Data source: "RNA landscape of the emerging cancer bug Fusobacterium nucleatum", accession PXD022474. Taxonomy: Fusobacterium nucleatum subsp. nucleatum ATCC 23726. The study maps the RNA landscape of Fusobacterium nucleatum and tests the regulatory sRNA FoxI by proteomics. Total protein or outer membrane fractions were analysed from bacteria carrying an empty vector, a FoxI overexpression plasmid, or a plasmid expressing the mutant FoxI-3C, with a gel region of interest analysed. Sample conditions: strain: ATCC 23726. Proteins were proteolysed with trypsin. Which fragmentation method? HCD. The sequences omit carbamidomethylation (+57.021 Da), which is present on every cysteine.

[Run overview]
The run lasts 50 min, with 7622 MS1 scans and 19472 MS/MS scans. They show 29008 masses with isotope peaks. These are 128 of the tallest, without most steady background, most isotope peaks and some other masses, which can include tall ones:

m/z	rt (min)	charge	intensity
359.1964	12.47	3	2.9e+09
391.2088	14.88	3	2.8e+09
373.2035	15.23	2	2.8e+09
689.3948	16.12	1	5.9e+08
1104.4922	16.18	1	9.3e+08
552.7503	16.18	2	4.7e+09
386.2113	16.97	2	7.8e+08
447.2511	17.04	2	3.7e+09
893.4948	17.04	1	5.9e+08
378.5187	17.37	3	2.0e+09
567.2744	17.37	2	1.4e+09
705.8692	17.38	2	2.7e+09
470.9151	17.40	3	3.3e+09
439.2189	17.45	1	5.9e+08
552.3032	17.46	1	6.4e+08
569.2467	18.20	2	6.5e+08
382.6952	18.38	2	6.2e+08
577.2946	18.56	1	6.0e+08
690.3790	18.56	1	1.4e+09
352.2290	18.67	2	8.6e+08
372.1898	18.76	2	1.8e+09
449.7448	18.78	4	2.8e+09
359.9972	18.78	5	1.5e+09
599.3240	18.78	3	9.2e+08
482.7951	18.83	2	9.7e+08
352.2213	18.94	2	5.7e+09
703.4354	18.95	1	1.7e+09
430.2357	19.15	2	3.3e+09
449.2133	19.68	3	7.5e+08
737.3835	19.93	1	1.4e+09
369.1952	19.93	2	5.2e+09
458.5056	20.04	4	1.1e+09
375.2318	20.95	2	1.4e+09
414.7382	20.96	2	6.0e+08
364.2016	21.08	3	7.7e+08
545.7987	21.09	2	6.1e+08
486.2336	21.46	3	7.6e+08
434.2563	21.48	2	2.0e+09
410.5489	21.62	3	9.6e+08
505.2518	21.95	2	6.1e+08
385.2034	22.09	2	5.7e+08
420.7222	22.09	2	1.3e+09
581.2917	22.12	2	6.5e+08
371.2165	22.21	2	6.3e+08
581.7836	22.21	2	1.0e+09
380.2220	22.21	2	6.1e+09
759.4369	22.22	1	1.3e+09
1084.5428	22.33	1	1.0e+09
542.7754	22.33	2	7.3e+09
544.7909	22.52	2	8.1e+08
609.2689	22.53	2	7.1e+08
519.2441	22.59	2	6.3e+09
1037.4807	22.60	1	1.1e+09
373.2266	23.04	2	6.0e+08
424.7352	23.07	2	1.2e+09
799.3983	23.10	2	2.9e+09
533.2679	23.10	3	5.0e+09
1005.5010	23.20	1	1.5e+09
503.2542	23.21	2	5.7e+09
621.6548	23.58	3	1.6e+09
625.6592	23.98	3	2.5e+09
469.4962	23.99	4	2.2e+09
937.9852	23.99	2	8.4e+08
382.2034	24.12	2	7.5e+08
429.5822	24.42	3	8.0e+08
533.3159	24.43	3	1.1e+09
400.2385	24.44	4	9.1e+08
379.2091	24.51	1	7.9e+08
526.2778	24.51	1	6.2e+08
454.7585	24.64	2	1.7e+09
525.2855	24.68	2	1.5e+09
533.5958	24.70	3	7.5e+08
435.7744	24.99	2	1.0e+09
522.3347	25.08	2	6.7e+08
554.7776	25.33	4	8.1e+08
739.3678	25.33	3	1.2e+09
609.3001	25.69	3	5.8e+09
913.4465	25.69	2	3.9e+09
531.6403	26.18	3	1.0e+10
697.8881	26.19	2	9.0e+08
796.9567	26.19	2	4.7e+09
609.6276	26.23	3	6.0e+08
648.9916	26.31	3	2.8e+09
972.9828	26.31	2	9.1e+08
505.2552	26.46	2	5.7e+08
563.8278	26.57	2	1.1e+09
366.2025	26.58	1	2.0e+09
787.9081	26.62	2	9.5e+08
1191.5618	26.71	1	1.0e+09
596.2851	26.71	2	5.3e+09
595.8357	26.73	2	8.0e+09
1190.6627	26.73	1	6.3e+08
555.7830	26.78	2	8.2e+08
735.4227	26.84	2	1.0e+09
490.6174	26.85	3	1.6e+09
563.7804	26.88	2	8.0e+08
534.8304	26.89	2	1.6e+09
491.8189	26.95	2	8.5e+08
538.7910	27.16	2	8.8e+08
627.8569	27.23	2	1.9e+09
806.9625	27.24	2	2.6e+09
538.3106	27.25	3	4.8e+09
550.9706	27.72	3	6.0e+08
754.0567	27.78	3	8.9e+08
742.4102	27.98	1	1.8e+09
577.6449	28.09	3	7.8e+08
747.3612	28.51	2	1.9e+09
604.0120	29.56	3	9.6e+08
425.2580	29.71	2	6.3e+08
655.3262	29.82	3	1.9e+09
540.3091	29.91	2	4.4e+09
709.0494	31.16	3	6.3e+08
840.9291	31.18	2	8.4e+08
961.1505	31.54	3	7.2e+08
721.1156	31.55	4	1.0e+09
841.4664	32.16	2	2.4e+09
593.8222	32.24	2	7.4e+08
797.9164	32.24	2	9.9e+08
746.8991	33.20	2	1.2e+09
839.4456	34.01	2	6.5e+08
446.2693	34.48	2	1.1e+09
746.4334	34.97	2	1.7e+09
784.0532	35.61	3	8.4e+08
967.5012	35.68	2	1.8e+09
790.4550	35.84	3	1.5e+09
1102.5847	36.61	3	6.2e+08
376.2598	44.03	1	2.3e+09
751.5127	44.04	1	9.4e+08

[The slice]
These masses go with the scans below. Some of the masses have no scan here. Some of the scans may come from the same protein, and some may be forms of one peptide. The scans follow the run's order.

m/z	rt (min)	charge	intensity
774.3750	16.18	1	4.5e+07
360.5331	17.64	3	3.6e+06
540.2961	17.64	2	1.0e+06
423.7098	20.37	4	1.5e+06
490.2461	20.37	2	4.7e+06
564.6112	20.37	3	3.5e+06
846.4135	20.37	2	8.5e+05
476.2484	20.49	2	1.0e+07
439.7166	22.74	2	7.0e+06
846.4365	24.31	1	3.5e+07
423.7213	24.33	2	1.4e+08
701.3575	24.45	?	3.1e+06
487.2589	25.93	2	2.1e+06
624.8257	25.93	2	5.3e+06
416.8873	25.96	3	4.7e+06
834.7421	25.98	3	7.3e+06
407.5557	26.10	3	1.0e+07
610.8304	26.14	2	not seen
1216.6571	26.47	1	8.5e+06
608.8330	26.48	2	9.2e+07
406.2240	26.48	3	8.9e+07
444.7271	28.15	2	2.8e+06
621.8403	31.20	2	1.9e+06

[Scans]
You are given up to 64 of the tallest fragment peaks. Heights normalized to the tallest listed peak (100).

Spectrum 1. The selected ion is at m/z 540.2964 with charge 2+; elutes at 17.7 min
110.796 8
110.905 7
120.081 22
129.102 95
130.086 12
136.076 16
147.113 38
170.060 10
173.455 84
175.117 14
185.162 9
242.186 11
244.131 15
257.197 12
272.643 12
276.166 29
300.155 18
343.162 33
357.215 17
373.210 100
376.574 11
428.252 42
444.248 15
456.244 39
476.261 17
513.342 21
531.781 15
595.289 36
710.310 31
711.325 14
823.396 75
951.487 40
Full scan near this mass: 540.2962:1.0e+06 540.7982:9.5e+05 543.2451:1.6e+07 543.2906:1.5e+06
First choice: KKIDW(kyn)ETR
Confidence: 90%
Annotation: 175.12 is y1 | 257.20 is b2 | 276.17 is y2 | 357.22 is internal KID | 531.78 is prec-NH3 2+ | 595.29 is y4 | 710.31 is y5 | 823.40 is y6 | 951.49 is y7

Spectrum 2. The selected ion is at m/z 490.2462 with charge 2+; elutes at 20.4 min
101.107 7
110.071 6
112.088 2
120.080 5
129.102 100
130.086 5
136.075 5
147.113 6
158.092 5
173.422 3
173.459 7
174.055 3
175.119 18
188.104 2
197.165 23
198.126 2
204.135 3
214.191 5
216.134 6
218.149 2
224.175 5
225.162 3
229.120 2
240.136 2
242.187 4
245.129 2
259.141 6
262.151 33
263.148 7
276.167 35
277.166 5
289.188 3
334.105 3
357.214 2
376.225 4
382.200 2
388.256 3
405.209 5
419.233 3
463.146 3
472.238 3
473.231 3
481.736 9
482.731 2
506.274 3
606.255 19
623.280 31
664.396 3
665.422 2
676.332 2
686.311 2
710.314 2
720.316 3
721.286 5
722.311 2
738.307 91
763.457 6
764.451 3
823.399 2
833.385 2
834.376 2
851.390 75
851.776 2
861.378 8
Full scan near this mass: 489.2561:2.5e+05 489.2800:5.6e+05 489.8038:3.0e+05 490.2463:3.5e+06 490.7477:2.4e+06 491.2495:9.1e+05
Compared with scan 1, this peptide measures about 100.10 Da lighter. Recurring here: that scan's y1 and y2. Shifted by that mass: scan 1's y7 to 851.39 (y6 here).
First choice: KIDW(diox)ETR
Confidence: 90%
Annotation: 101.11 is a1 | 112.09 is imm(R-NH3) | 158.09 is y1-NH3 | 175.12 is y1 | 214.19 is a2 | 224.18 is b2-H2O | 225.16 is b2-NH3 | 229.12 is internal ID | 242.19 is b2 | 259.14 is y2-NH3 | 276.17 is y2 | 334.11 is internal DW(diox) | 357.21 is b3 | 405.21 is y3 | 463.15 is internal DW(diox)E | 481.74 is prec-NH3 2+ | 606.26 is y4-NH3 | 623.28 is y4 | 686.31 is b5-H2O | 721.29 is y5-NH3 | 738.31 is y5 | 833.39 is y6-H2O | 851.39 is y6

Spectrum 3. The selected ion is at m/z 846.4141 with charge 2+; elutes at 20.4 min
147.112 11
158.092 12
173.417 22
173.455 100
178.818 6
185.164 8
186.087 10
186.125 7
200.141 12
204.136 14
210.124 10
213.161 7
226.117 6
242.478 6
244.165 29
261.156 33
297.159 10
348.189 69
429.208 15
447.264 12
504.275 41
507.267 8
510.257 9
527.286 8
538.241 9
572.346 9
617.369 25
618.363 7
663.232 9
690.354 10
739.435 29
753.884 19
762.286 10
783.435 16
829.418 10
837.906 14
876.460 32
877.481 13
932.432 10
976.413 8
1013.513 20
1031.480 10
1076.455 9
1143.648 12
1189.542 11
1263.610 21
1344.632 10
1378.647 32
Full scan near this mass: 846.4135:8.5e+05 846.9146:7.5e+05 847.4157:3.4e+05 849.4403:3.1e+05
First choice: NAKN(deam)SYHCVIGVSGGK
Confidence: 99%
Annotation: 147.11 is y1 | 158.09 is a2 | 185.16 is internal VI-CO | 186.09 is b2 | 186.13 is y2-H2O | 200.14 is internal AK | 204.14 is y2 | 213.16 is internal VI | 261.16 is y3 | 297.16 is b3-NH3 | 348.19 is y4 | 429.21 is b4 | 447.26 is y5 | 504.28 is y6 | 507.27 is y10 2+ | 538.24 is b9 2+ | 617.37 is y7 | 753.88 is y14 2+ | 837.91 is prec-NH3 2+ | 876.46 is y9 | 976.41 is b8 | 1013.51 is y10 | 1263.61 is y12 | 1344.63 is b12 | 1378.65 is y13

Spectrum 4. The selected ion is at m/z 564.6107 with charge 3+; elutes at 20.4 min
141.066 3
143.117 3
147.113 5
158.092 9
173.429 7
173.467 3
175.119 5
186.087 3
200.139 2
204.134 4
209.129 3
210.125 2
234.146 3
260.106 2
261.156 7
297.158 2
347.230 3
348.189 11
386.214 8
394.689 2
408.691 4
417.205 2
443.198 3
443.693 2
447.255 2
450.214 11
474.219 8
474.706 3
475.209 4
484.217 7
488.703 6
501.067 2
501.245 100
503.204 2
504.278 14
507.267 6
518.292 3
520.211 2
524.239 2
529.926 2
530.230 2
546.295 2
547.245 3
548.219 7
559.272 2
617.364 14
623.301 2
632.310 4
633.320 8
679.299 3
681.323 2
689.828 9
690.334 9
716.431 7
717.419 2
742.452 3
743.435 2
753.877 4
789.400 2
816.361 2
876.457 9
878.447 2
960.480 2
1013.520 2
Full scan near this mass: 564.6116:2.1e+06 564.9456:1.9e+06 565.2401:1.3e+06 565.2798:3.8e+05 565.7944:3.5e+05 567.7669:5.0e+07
Same neutral mass as scan 3, in a different charge state and at about the same time. The peaks in common include that scan's y4, y5, y6, y7, y9, y10, y10 2+ and y14 2+.
First choice: NAKN(deam)SYHCVIGVSGGK
Confidence: 98%
Annotation: 147.11 is y1 | 158.09 is a2 | 186.09 is b2 | 204.13 is y2 | 261.16 is y3 | 297.16 is b3-NH3 | 348.19 is y4 | 408.69 is b7 2+ | 447.26 is y5 | 488.70 is b8 2+ | 504.28 is y6 | 507.27 is y10 2+ | 617.36 is y7 | 623.30 is y12-H2O 2+ | 632.31 is y12 2+ | 679.30 is b6 | 681.32 is y13-NH3 2+ | 689.83 is y13 2+ | 690.33 is y13 2+ iso1 | 716.43 is y8 | 753.88 is y14 2+ | 789.40 is y15 2+ | 816.36 is b7 | 876.46 is y9 | 1013.52 is y10

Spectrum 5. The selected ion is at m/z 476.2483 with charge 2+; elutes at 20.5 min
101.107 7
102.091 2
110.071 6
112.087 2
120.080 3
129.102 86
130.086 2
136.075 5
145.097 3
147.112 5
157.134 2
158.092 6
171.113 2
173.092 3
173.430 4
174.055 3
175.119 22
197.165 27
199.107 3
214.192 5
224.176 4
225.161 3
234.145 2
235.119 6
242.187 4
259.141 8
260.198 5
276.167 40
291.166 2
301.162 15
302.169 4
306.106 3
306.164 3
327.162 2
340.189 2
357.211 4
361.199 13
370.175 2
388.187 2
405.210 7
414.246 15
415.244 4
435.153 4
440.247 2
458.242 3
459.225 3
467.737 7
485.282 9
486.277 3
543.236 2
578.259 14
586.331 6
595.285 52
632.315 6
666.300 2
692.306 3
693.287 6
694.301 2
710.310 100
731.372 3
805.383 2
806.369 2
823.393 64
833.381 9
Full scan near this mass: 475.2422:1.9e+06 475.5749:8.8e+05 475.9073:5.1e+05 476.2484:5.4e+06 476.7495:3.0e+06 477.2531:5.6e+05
Against scan 1, this peptide measures about 128.10 Da lighter. Recurring here: scan 1's y1, y2, y4, y5 and y6.
First choice: KIDW(kyn)ETR
Confidence: 90%
Annotation: 101.11 is a1 | 112.09 is imm(R-NH3) | 158.09 is y1-NH3 | 175.12 is y1 | 214.19 is a2 | 224.18 is b2-H2O | 225.16 is b2-NH3 | 242.19 is b2 | 259.14 is y2-NH3 | 276.17 is y2 | 306.11 is internal DW(kyn) | 340.19 is b3-NH3 | 357.21 is b3 | 388.19 is y3-NH3 | 405.21 is y3 | 435.15 is internal DW(kyn)E | 467.74 is prec-NH3 2+ | 578.26 is y4-NH3 | 595.29 is y4 | 692.31 is y5-H2O | 693.29 is y5-NH3 | 710.31 is y5 | 805.38 is y6-H2O | 806.37 is y6-NH3 | 823.39 is y6

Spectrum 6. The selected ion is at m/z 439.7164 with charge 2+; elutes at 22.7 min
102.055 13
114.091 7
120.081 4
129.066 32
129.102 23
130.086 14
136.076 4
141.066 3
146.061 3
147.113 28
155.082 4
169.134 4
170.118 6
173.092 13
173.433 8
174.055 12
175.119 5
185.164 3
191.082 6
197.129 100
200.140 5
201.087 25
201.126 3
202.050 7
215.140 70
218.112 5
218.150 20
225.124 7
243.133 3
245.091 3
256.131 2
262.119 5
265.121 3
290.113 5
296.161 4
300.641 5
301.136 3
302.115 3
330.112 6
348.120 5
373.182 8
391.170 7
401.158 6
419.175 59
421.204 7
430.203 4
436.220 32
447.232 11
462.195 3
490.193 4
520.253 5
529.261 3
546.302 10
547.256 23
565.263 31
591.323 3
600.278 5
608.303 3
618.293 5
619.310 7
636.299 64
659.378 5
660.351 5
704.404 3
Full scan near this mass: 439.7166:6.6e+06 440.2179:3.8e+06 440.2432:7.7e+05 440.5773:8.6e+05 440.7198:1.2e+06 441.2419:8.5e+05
First choice: EIAEW(diox)AK
Confidence: 90%
Annotation: 102.06 is a1 | 129.10 is y1-H2O | 130.09 is y1-NH3 | 147.11 is y1 | 173.09 is internal AE-CO | 200.14 is y2-H2O | 201.09 is internal AE | 201.13 is y2-NH3 | 215.14 is a2 | 218.15 is y2 | 225.12 is b2-H2O | 243.13 is b2 | 262.12 is internal W(diox)A-CO | 290.11 is internal W(diox)A | 296.16 is b3-H2O | 330.11 is internal EW(diox)-H2O | 348.12 is internal EW(diox) | 436.22 is y3 | 490.19 is internal AEW(diox)A | 547.26 is y4-H2O | 565.26 is y4 | 618.29 is y5-H2O | 636.30 is y5

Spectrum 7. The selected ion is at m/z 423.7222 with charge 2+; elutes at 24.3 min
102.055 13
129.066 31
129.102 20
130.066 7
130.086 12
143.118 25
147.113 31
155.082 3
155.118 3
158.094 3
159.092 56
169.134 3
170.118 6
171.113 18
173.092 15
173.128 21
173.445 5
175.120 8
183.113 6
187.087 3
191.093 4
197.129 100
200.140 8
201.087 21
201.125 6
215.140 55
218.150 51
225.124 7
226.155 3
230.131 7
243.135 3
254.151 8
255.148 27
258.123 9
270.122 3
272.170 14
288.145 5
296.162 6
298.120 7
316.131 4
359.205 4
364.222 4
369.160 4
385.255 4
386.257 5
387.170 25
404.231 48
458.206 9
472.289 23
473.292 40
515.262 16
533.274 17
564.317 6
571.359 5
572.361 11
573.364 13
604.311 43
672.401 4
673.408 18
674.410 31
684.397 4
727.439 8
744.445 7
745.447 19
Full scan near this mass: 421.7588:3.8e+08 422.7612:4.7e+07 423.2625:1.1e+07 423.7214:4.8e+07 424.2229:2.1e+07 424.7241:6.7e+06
Compared with scan 6, this peptide measures about 31.99 Da lighter. Recurring here: that scan's b2, y1 and y2. Shifted by that mass: scan 6's y3 to 404.23, y4 to 533.27, y5 to 604.31.
First choice: EIAEWAK
Confidence: 99%
Annotation: 102.06 is a1 | 129.10 is y1-H2O | 130.09 is y1-NH3 | 147.11 is y1 | 159.09 is imm(W) | 200.14 is y2-H2O | 201.13 is y2-NH3 | 215.14 is a2 | 218.15 is y2 | 225.12 is b2-H2O | 243.14 is b2 | 296.16 is b3-H2O | 359.21 is y6 2+ | 369.16 is internal AEW-H2O | 387.17 is internal AEW | 404.23 is y3 | 458.21 is internal AEWA | 515.26 is y4-H2O | 533.27 is y4 | 604.31 is y5

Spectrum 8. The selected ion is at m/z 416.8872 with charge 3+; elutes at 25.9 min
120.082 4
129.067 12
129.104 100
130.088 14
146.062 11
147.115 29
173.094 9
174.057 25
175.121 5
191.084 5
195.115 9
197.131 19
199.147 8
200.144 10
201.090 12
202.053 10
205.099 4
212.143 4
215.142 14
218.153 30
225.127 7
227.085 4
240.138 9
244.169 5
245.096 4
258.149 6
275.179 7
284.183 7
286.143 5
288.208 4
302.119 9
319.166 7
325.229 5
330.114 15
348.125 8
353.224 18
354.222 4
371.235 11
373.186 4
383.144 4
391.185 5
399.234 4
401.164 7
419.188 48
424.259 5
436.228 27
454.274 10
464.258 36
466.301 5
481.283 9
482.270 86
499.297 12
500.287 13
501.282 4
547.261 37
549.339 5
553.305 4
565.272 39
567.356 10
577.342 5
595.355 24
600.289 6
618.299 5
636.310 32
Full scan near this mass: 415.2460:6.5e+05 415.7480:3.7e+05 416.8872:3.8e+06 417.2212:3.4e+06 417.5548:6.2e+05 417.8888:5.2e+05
Compared with scan 6, this peptide measures about 370.22 Da heavier. Recurring here: scan 6's y1, y2, y3, y4 and y5.
First choice: ELKEIAEW(diox)AK
Confidence: 90%
Annotation: 129.10 is y1-H2O | 130.09 is y1-NH3 | 147.12 is y1 | 173.09 is internal AE-CO | 200.14 is y2-H2O | 201.09 is internal AE | 215.14 is a2 | 218.15 is y2 | 225.13 is b2-H2O | 240.14 is internal KE-H2O | 258.15 is internal KE | 330.11 is internal EW(diox)-H2O | 348.13 is internal EW(diox) | 353.22 is b3-H2O | 371.24 is b3 | 436.23 is y3 | 482.27 is b4-H2O | 547.26 is y4-H2O | 565.27 is y4 | 595.36 is b5-H2O | 618.30 is y5-H2O | 636.31 is y5

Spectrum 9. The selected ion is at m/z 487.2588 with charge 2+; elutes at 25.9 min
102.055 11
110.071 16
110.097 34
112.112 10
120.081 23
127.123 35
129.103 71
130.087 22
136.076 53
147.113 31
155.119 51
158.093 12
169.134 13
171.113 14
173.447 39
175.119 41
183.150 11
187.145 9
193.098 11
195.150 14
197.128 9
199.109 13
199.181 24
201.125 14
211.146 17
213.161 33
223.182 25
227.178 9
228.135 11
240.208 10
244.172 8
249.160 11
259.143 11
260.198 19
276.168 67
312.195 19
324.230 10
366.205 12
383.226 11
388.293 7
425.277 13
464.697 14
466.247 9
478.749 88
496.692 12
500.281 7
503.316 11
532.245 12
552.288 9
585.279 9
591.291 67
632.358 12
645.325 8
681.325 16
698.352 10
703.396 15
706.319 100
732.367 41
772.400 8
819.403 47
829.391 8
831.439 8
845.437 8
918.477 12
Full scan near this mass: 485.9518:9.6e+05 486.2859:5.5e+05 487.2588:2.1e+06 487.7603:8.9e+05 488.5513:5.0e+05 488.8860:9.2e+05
First choice: (+26)-KIDWETR
Confidence: 90%
Annotation: 102.06 is imm(E) | 127.12 is a1 | 155.12 is b1 | 158.09 is y1-NH3 | 175.12 is y1 | 240.21 is a2 | 259.14 is y2-NH3 | 276.17 is y2 | 366.21 is b3-NH3 | 383.23 is b3 | 478.75 is prec-NH3 2+ | 552.29 is b4-NH3 | 591.29 is y4 | 681.33 is b5-NH3 | 698.35 is b5 | 706.32 is y5 | 819.40 is y6

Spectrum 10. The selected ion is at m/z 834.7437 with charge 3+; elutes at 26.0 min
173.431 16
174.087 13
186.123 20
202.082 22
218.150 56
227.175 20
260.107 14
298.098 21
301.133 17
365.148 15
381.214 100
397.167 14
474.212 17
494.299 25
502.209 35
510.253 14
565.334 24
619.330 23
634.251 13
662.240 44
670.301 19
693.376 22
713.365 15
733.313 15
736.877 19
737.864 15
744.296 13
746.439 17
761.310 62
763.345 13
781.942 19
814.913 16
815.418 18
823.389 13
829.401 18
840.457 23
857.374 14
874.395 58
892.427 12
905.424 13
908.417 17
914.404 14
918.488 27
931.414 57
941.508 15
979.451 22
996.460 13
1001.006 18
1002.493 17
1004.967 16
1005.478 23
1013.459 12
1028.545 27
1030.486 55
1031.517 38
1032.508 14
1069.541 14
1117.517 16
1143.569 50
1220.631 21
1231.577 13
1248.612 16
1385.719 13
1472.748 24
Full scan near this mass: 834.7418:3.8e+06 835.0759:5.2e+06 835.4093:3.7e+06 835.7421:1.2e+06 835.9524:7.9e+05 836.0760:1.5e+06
First choice: NSYHCVIGVSGGKDSTFQAIYAK
Confidence: 99%
Annotation: 174.09 is a2 | 186.12 is internal GK | 202.08 is b2 | 218.15 is y2 | 260.11 is internal CV | 298.10 is internal HC | 301.13 is internal YH | 365.15 is b3 | 381.21 is y3 | 397.17 is internal HCV | 474.21 is a4 | 494.30 is y4 | 502.21 is b4 | 510.25 is internal HCVI | 565.33 is y5 | 662.24 is b5 | 713.37 is y20 3+ | 733.31 is a6 | 736.88 is y14 2+ | 761.31 is b6 | 814.91 is y16 2+ | 815.42 is y16 2+ iso1 | 840.46 is y7 | 857.37 is b7-NH3 | 874.40 is b7 | 905.42 is b17 2+ | 931.41 is b8 | 941.51 is y8 | 996.46 is b19-NH3 2+ | 1001.01 is y19 2+ | 1002.49 is a9 | 1004.97 is b19 2+ | 1005.48 is b19 2+ iso1 | 1013.46 is b9-NH3 | 1028.55 is y9 | 1030.49 is b9 | 1069.54 is y20 2+ | 1117.52 is b10 | 1143.57 is y10 | 1231.58 is b12 | 1385.72 is y13 | 1472.75 is y14

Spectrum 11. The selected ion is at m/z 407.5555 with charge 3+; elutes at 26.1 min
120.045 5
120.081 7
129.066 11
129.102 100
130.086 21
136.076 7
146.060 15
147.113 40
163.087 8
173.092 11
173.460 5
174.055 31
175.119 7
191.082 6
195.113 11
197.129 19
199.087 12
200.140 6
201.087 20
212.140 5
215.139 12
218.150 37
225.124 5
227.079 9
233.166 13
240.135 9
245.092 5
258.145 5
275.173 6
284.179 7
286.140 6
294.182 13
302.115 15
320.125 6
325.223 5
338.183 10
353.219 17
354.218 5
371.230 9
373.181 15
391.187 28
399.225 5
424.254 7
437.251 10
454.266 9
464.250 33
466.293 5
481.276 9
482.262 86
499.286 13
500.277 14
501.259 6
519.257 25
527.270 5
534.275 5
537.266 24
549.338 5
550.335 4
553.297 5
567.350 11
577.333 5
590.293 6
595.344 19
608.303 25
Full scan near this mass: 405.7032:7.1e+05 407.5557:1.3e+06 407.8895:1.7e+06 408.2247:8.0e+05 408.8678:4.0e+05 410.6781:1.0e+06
Relative to scan 8, this peptide measures about 28.00 Da lighter. The peaks in common include that scan's b3, y1 and y2. Shifted by that mass: that scan's y4 to 537.27, y5 to 608.30.
First choice: ELKEIAEW(kyn)AK
Confidence: 90%
Annotation: 129.10 is y1-H2O | 130.09 is y1-NH3 | 147.11 is y1 | 200.14 is y2-H2O | 215.14 is a2 | 218.15 is y2 | 225.12 is b2-H2O | 353.22 is b3-H2O | 371.23 is b3 | 482.26 is b4-H2O | 500.28 is b4 | 519.26 is y4-H2O | 537.27 is y4 | 590.29 is y5-H2O | 595.34 is b5-H2O | 608.30 is y5

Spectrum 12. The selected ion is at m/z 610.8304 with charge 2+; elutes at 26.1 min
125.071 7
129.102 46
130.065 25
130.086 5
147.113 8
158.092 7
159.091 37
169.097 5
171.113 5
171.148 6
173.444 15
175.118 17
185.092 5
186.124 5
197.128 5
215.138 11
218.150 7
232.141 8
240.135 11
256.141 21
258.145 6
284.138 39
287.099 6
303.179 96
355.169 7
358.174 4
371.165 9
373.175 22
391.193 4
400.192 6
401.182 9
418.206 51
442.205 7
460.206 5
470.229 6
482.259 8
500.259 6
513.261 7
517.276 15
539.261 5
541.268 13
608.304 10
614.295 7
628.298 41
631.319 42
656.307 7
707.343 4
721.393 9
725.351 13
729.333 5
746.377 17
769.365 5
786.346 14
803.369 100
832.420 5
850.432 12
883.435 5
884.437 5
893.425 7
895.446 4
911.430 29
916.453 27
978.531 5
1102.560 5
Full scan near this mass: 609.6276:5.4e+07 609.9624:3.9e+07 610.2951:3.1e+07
First choice: ELKEIAEW(kyn)AK
Confidence: 40%
Annotation: 129.10 is y1-H2O | 130.09 is y1-NH3 | 147.11 is y1 | 159.09 is imm(W) | 215.14 is a2 | 218.15 is y2 | 391.19 is y3-NH3 | 482.26 is b4-H2O | 608.30 is y5 | 721.39 is y6 | 832.42 is y7-H2O | 850.43 is y7 | 978.53 is y8

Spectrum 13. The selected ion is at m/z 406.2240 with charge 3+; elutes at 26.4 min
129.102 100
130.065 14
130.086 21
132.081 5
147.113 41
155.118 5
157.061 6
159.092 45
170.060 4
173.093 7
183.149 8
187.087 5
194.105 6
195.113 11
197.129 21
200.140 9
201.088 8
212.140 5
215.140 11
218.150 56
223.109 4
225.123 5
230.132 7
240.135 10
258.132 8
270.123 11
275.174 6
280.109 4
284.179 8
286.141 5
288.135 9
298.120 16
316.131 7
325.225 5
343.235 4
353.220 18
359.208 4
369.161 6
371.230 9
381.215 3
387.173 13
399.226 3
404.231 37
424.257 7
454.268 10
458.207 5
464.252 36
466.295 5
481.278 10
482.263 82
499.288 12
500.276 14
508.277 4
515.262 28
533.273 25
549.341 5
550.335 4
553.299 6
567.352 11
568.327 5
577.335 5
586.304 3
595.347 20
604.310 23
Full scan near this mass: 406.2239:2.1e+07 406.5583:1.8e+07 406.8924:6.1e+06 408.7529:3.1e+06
Compared with scan 11, the neutral mass is about 3.99 Da lighter. Recurring here: scan 11's b3, b4, y1 and y2. Shifted by that mass: that scan's y4 to 533.27, y5 to 604.31.
First choice: ELKEIAEWAK
Confidence: 99%
Annotation: 129.10 is y1-H2O | 130.09 is y1-NH3 | 147.11 is y1 | 159.09 is imm(W) | 173.09 is internal AE-CO | 194.11 is y3-NH3 2+ | 200.14 is y2-H2O | 201.09 is internal AE | 215.14 is a2 | 218.15 is y2 | 225.12 is b2-H2O | 258.13 is y4-H2O 2+ | 288.14 is internal EW-CO | 298.12 is internal EW-H2O | 316.13 is internal EW | 343.24 is a3 | 353.22 is b3-H2O | 371.23 is b3 | 404.23 is y3 | 458.21 is internal AEWA | 482.26 is b4-H2O | 500.28 is b4 | 515.26 is y4-H2O | 533.27 is y4 | 586.30 is y5-H2O | 595.35 is b5-H2O | 604.31 is y5

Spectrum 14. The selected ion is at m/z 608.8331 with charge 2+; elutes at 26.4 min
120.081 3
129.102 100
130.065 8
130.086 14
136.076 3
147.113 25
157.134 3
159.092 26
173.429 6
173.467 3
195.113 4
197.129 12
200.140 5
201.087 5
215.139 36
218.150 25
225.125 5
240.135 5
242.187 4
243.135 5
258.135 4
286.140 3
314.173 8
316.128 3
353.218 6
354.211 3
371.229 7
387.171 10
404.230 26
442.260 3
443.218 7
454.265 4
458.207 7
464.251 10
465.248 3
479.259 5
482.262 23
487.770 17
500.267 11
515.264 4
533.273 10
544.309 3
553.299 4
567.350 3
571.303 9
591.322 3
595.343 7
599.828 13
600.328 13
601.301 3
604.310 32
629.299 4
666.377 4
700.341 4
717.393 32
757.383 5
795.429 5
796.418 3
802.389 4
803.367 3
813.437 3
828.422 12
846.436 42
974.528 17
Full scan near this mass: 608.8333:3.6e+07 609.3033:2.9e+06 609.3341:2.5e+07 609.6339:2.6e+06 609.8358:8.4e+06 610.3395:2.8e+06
Same neutral mass as scan 13, in a different charge state and at about the same time. Recurring here: scan 13's b3, b4, y1, y2, y3, y4 and y5.
First choice: ELKEIAEWAK
Confidence: 99%
Annotation: 129.10 is y1-H2O | 130.09 is y1-NH3 | 147.11 is y1 | 159.09 is imm(W) | 200.14 is y2-H2O | 201.09 is internal AE | 215.14 is a2 | 218.15 is y2 | 225.13 is b2-H2O | 242.19 is internal LK | 243.14 is b2 | 314.17 is internal EIA | 316.13 is internal EW | 353.22 is b3-H2O | 371.23 is b3 | 404.23 is y3 | 458.21 is internal AEWA | 479.26 is y8-NH3 2+ | 482.26 is b4-H2O | 487.77 is y8 2+ | 500.27 is b4 | 515.26 is y4-H2O | 533.27 is y4 | 544.31 is y9 2+ | 595.34 is b5-H2O | 599.83 is prec-H2O 2+ | 600.33 is prec-H2O 2+ iso1 | 604.31 is y5 | 666.38 is b6-H2O | 717.39 is y6 | 795.43 is b7-H2O | 796.42 is b7-NH3 | 813.44 is b7 | 828.42 is y7-H2O | 846.44 is y7 | 974.53 is y8

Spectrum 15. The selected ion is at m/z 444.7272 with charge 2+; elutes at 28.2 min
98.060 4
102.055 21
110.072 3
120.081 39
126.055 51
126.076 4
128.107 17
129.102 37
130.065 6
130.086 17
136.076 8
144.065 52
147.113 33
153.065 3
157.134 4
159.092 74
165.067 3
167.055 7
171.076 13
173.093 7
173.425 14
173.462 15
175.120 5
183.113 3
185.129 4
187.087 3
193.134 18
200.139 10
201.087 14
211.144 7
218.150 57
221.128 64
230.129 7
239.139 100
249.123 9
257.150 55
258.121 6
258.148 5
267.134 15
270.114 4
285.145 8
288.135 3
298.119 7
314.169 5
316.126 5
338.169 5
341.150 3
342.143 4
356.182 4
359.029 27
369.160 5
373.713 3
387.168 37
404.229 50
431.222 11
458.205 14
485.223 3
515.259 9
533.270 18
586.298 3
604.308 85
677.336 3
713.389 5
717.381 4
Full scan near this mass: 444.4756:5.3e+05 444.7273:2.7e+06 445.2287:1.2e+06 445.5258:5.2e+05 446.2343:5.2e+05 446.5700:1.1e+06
Relative to scan 7, the neutral mass is about 42.01 Da heavier. Shared peaks include scan 7's y1, y2, y3, y4 and y5. Shifted by that mass: that scan's b2 to 285.15.
First choice: (ac)-EIAEWAK
Confidence: 85%
Annotation: 102.06 is imm(E) | 129.10 is y1-H2O | 130.09 is y1-NH3 | 144.07 is a1 | 147.11 is y1 | 157.13 is internal IA-CO | 159.09 is imm(W) | 173.09 is internal AE-CO | 185.13 is internal IA | 200.14 is y2-H2O | 201.09 is internal AE | 218.15 is y2 | 230.13 is internal WA-CO | 257.15 is a2 | 258.12 is internal WA | 267.13 is b2-H2O | 285.15 is b2 | 288.14 is internal EW-CO | 298.12 is internal EW-H2O | 314.17 is internal IAE | 316.13 is internal EW | 338.17 is b3-H2O | 356.18 is b3 | 387.17 is internal AEW | 404.23 is y3 | 458.21 is internal AEWA | 485.22 is b4 | 515.26 is y4-H2O | 533.27 is y4 | 586.30 is y5-H2O | 604.31 is y5

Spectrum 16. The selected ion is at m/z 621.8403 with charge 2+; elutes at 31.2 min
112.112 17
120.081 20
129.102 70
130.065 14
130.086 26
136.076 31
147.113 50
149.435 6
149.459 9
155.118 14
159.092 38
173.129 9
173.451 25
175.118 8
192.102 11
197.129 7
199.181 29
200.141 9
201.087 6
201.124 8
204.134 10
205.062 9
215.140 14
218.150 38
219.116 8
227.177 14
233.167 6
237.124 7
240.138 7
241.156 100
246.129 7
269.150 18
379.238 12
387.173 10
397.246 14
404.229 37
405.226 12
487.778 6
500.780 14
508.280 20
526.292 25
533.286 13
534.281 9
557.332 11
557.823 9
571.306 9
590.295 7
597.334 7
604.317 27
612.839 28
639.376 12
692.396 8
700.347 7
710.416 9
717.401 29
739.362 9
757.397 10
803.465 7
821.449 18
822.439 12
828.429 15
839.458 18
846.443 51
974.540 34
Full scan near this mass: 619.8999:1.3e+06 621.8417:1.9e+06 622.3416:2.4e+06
Against scan 14, this peptide measures about 26.01 Da heavier. Shared peaks include that scan's y2, y3, y4, y5, y6, y7, y8 and y8 2+. Shifted by that mass: that scan's b2 to 269.15, b3 to 397.25, b4 to 526.29, b7 to 839.46.
First choice: (+26)-ELKEIAEWAK
Confidence: 85%
Annotation: 129.10 is y1-H2O | 130.09 is y1-NH3 | 147.11 is y1 | 159.09 is imm(W) | 200.14 is y2-H2O | 201.09 is internal AE | 201.12 is y2-NH3 | 218.15 is y2 | 241.16 is a2 | 269.15 is b2 | 379.24 is b3-H2O | 387.17 is internal AEW | 397.25 is b3 | 404.23 is y3 | 487.78 is y8 2+ | 508.28 is b4-H2O | 526.29 is b4 | 533.29 is y4 | 604.32 is y5 | 612.84 is prec-H2O 2+ | 639.38 is b5 | 692.40 is b6-H2O | 710.42 is b6 | 717.40 is y6 | 821.45 is b7-H2O | 822.44 is b7-NH3 | 828.43 is y7-H2O | 839.46 is b7 | 846.44 is y7 | 974.54 is y8

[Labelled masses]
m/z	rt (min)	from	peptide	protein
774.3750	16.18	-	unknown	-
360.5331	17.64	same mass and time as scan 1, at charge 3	KKIDW(kyn)ETR	N-acetyl sugar amidotransferase (D5RFF6)
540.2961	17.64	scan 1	KKIDW(kyn)ETR	N-acetyl sugar amidotransferase (D5RFF6)
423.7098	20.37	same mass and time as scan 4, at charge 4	NAKN(deam)SYHCVIGVSGGK	N-acetyl sugar amidotransferase (D5RFF6)
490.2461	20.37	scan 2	KIDW(diox)ETR	N-acetyl sugar amidotransferase (D5RFF6)
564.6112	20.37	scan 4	NAKN(deam)SYHCVIGVSGGK	N-acetyl sugar amidotransferase (D5RFF6)
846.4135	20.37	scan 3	NAKN(deam)SYHCVIGVSGGK	N-acetyl sugar amidotransferase (D5RFF6)
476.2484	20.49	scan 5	KIDW(kyn)ETR	N-acetyl sugar amidotransferase (D5RFF6)
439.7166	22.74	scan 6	EIAEW(diox)AK	N-acetyl sugar amidotransferase (D5RFF6)
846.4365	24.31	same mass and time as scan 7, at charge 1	EIAEWAK	N-acetyl sugar amidotransferase (D5RFF6)
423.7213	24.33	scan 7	EIAEWAK	N-acetyl sugar amidotransferase (D5RFF6)
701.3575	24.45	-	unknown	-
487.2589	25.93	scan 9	(+26)-KIDWETR	N-acetyl sugar amidotransferase (D5RFF6)
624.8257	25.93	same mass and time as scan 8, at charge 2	ELKEIAEW(diox)AK	N-acetyl sugar amidotransferase (D5RFF6)
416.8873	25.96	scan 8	ELKEIAEW(diox)AK	N-acetyl sugar amidotransferase (D5RFF6)
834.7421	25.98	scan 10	NSYHCVIGVSGGKDSTFQAIYAK	N-acetyl sugar amidotransferase (D5RFF6)
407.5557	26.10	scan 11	ELKEIAEW(kyn)AK	N-acetyl sugar amidotransferase (D5RFF6)
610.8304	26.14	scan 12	ELKEIAEW(kyn)AK (only a guess)	N-acetyl sugar amidotransferase (D5RFF6), if the peptide is right
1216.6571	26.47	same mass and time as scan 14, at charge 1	ELKEIAEWAK	N-acetyl sugar amidotransferase (D5RFF6)
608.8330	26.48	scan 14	ELKEIAEWAK	N-acetyl sugar amidotransferase (D5RFF6)
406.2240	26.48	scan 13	ELKEIAEWAK	N-acetyl sugar amidotransferase (D5RFF6)
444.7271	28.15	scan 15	(ac)-EIAEWAK	N-acetyl sugar amidotransferase (D5RFF6)
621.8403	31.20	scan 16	(+26)-ELKEIAEWAK	N-acetyl sugar amidotransferase (D5RFF6)

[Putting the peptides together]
- Scans 1, 2, 3, 4, 5, 6, 7, 8, 9, 10, 11, 13, 14, 15 and 16: 6 peptides of N-acetyl sugar amidotransferase (HMPREF0397_1941, D5RFF6). These scans cover residues 34-41, 44-53 and 55-80 of its 374 residues. Scan 12 may belong here too.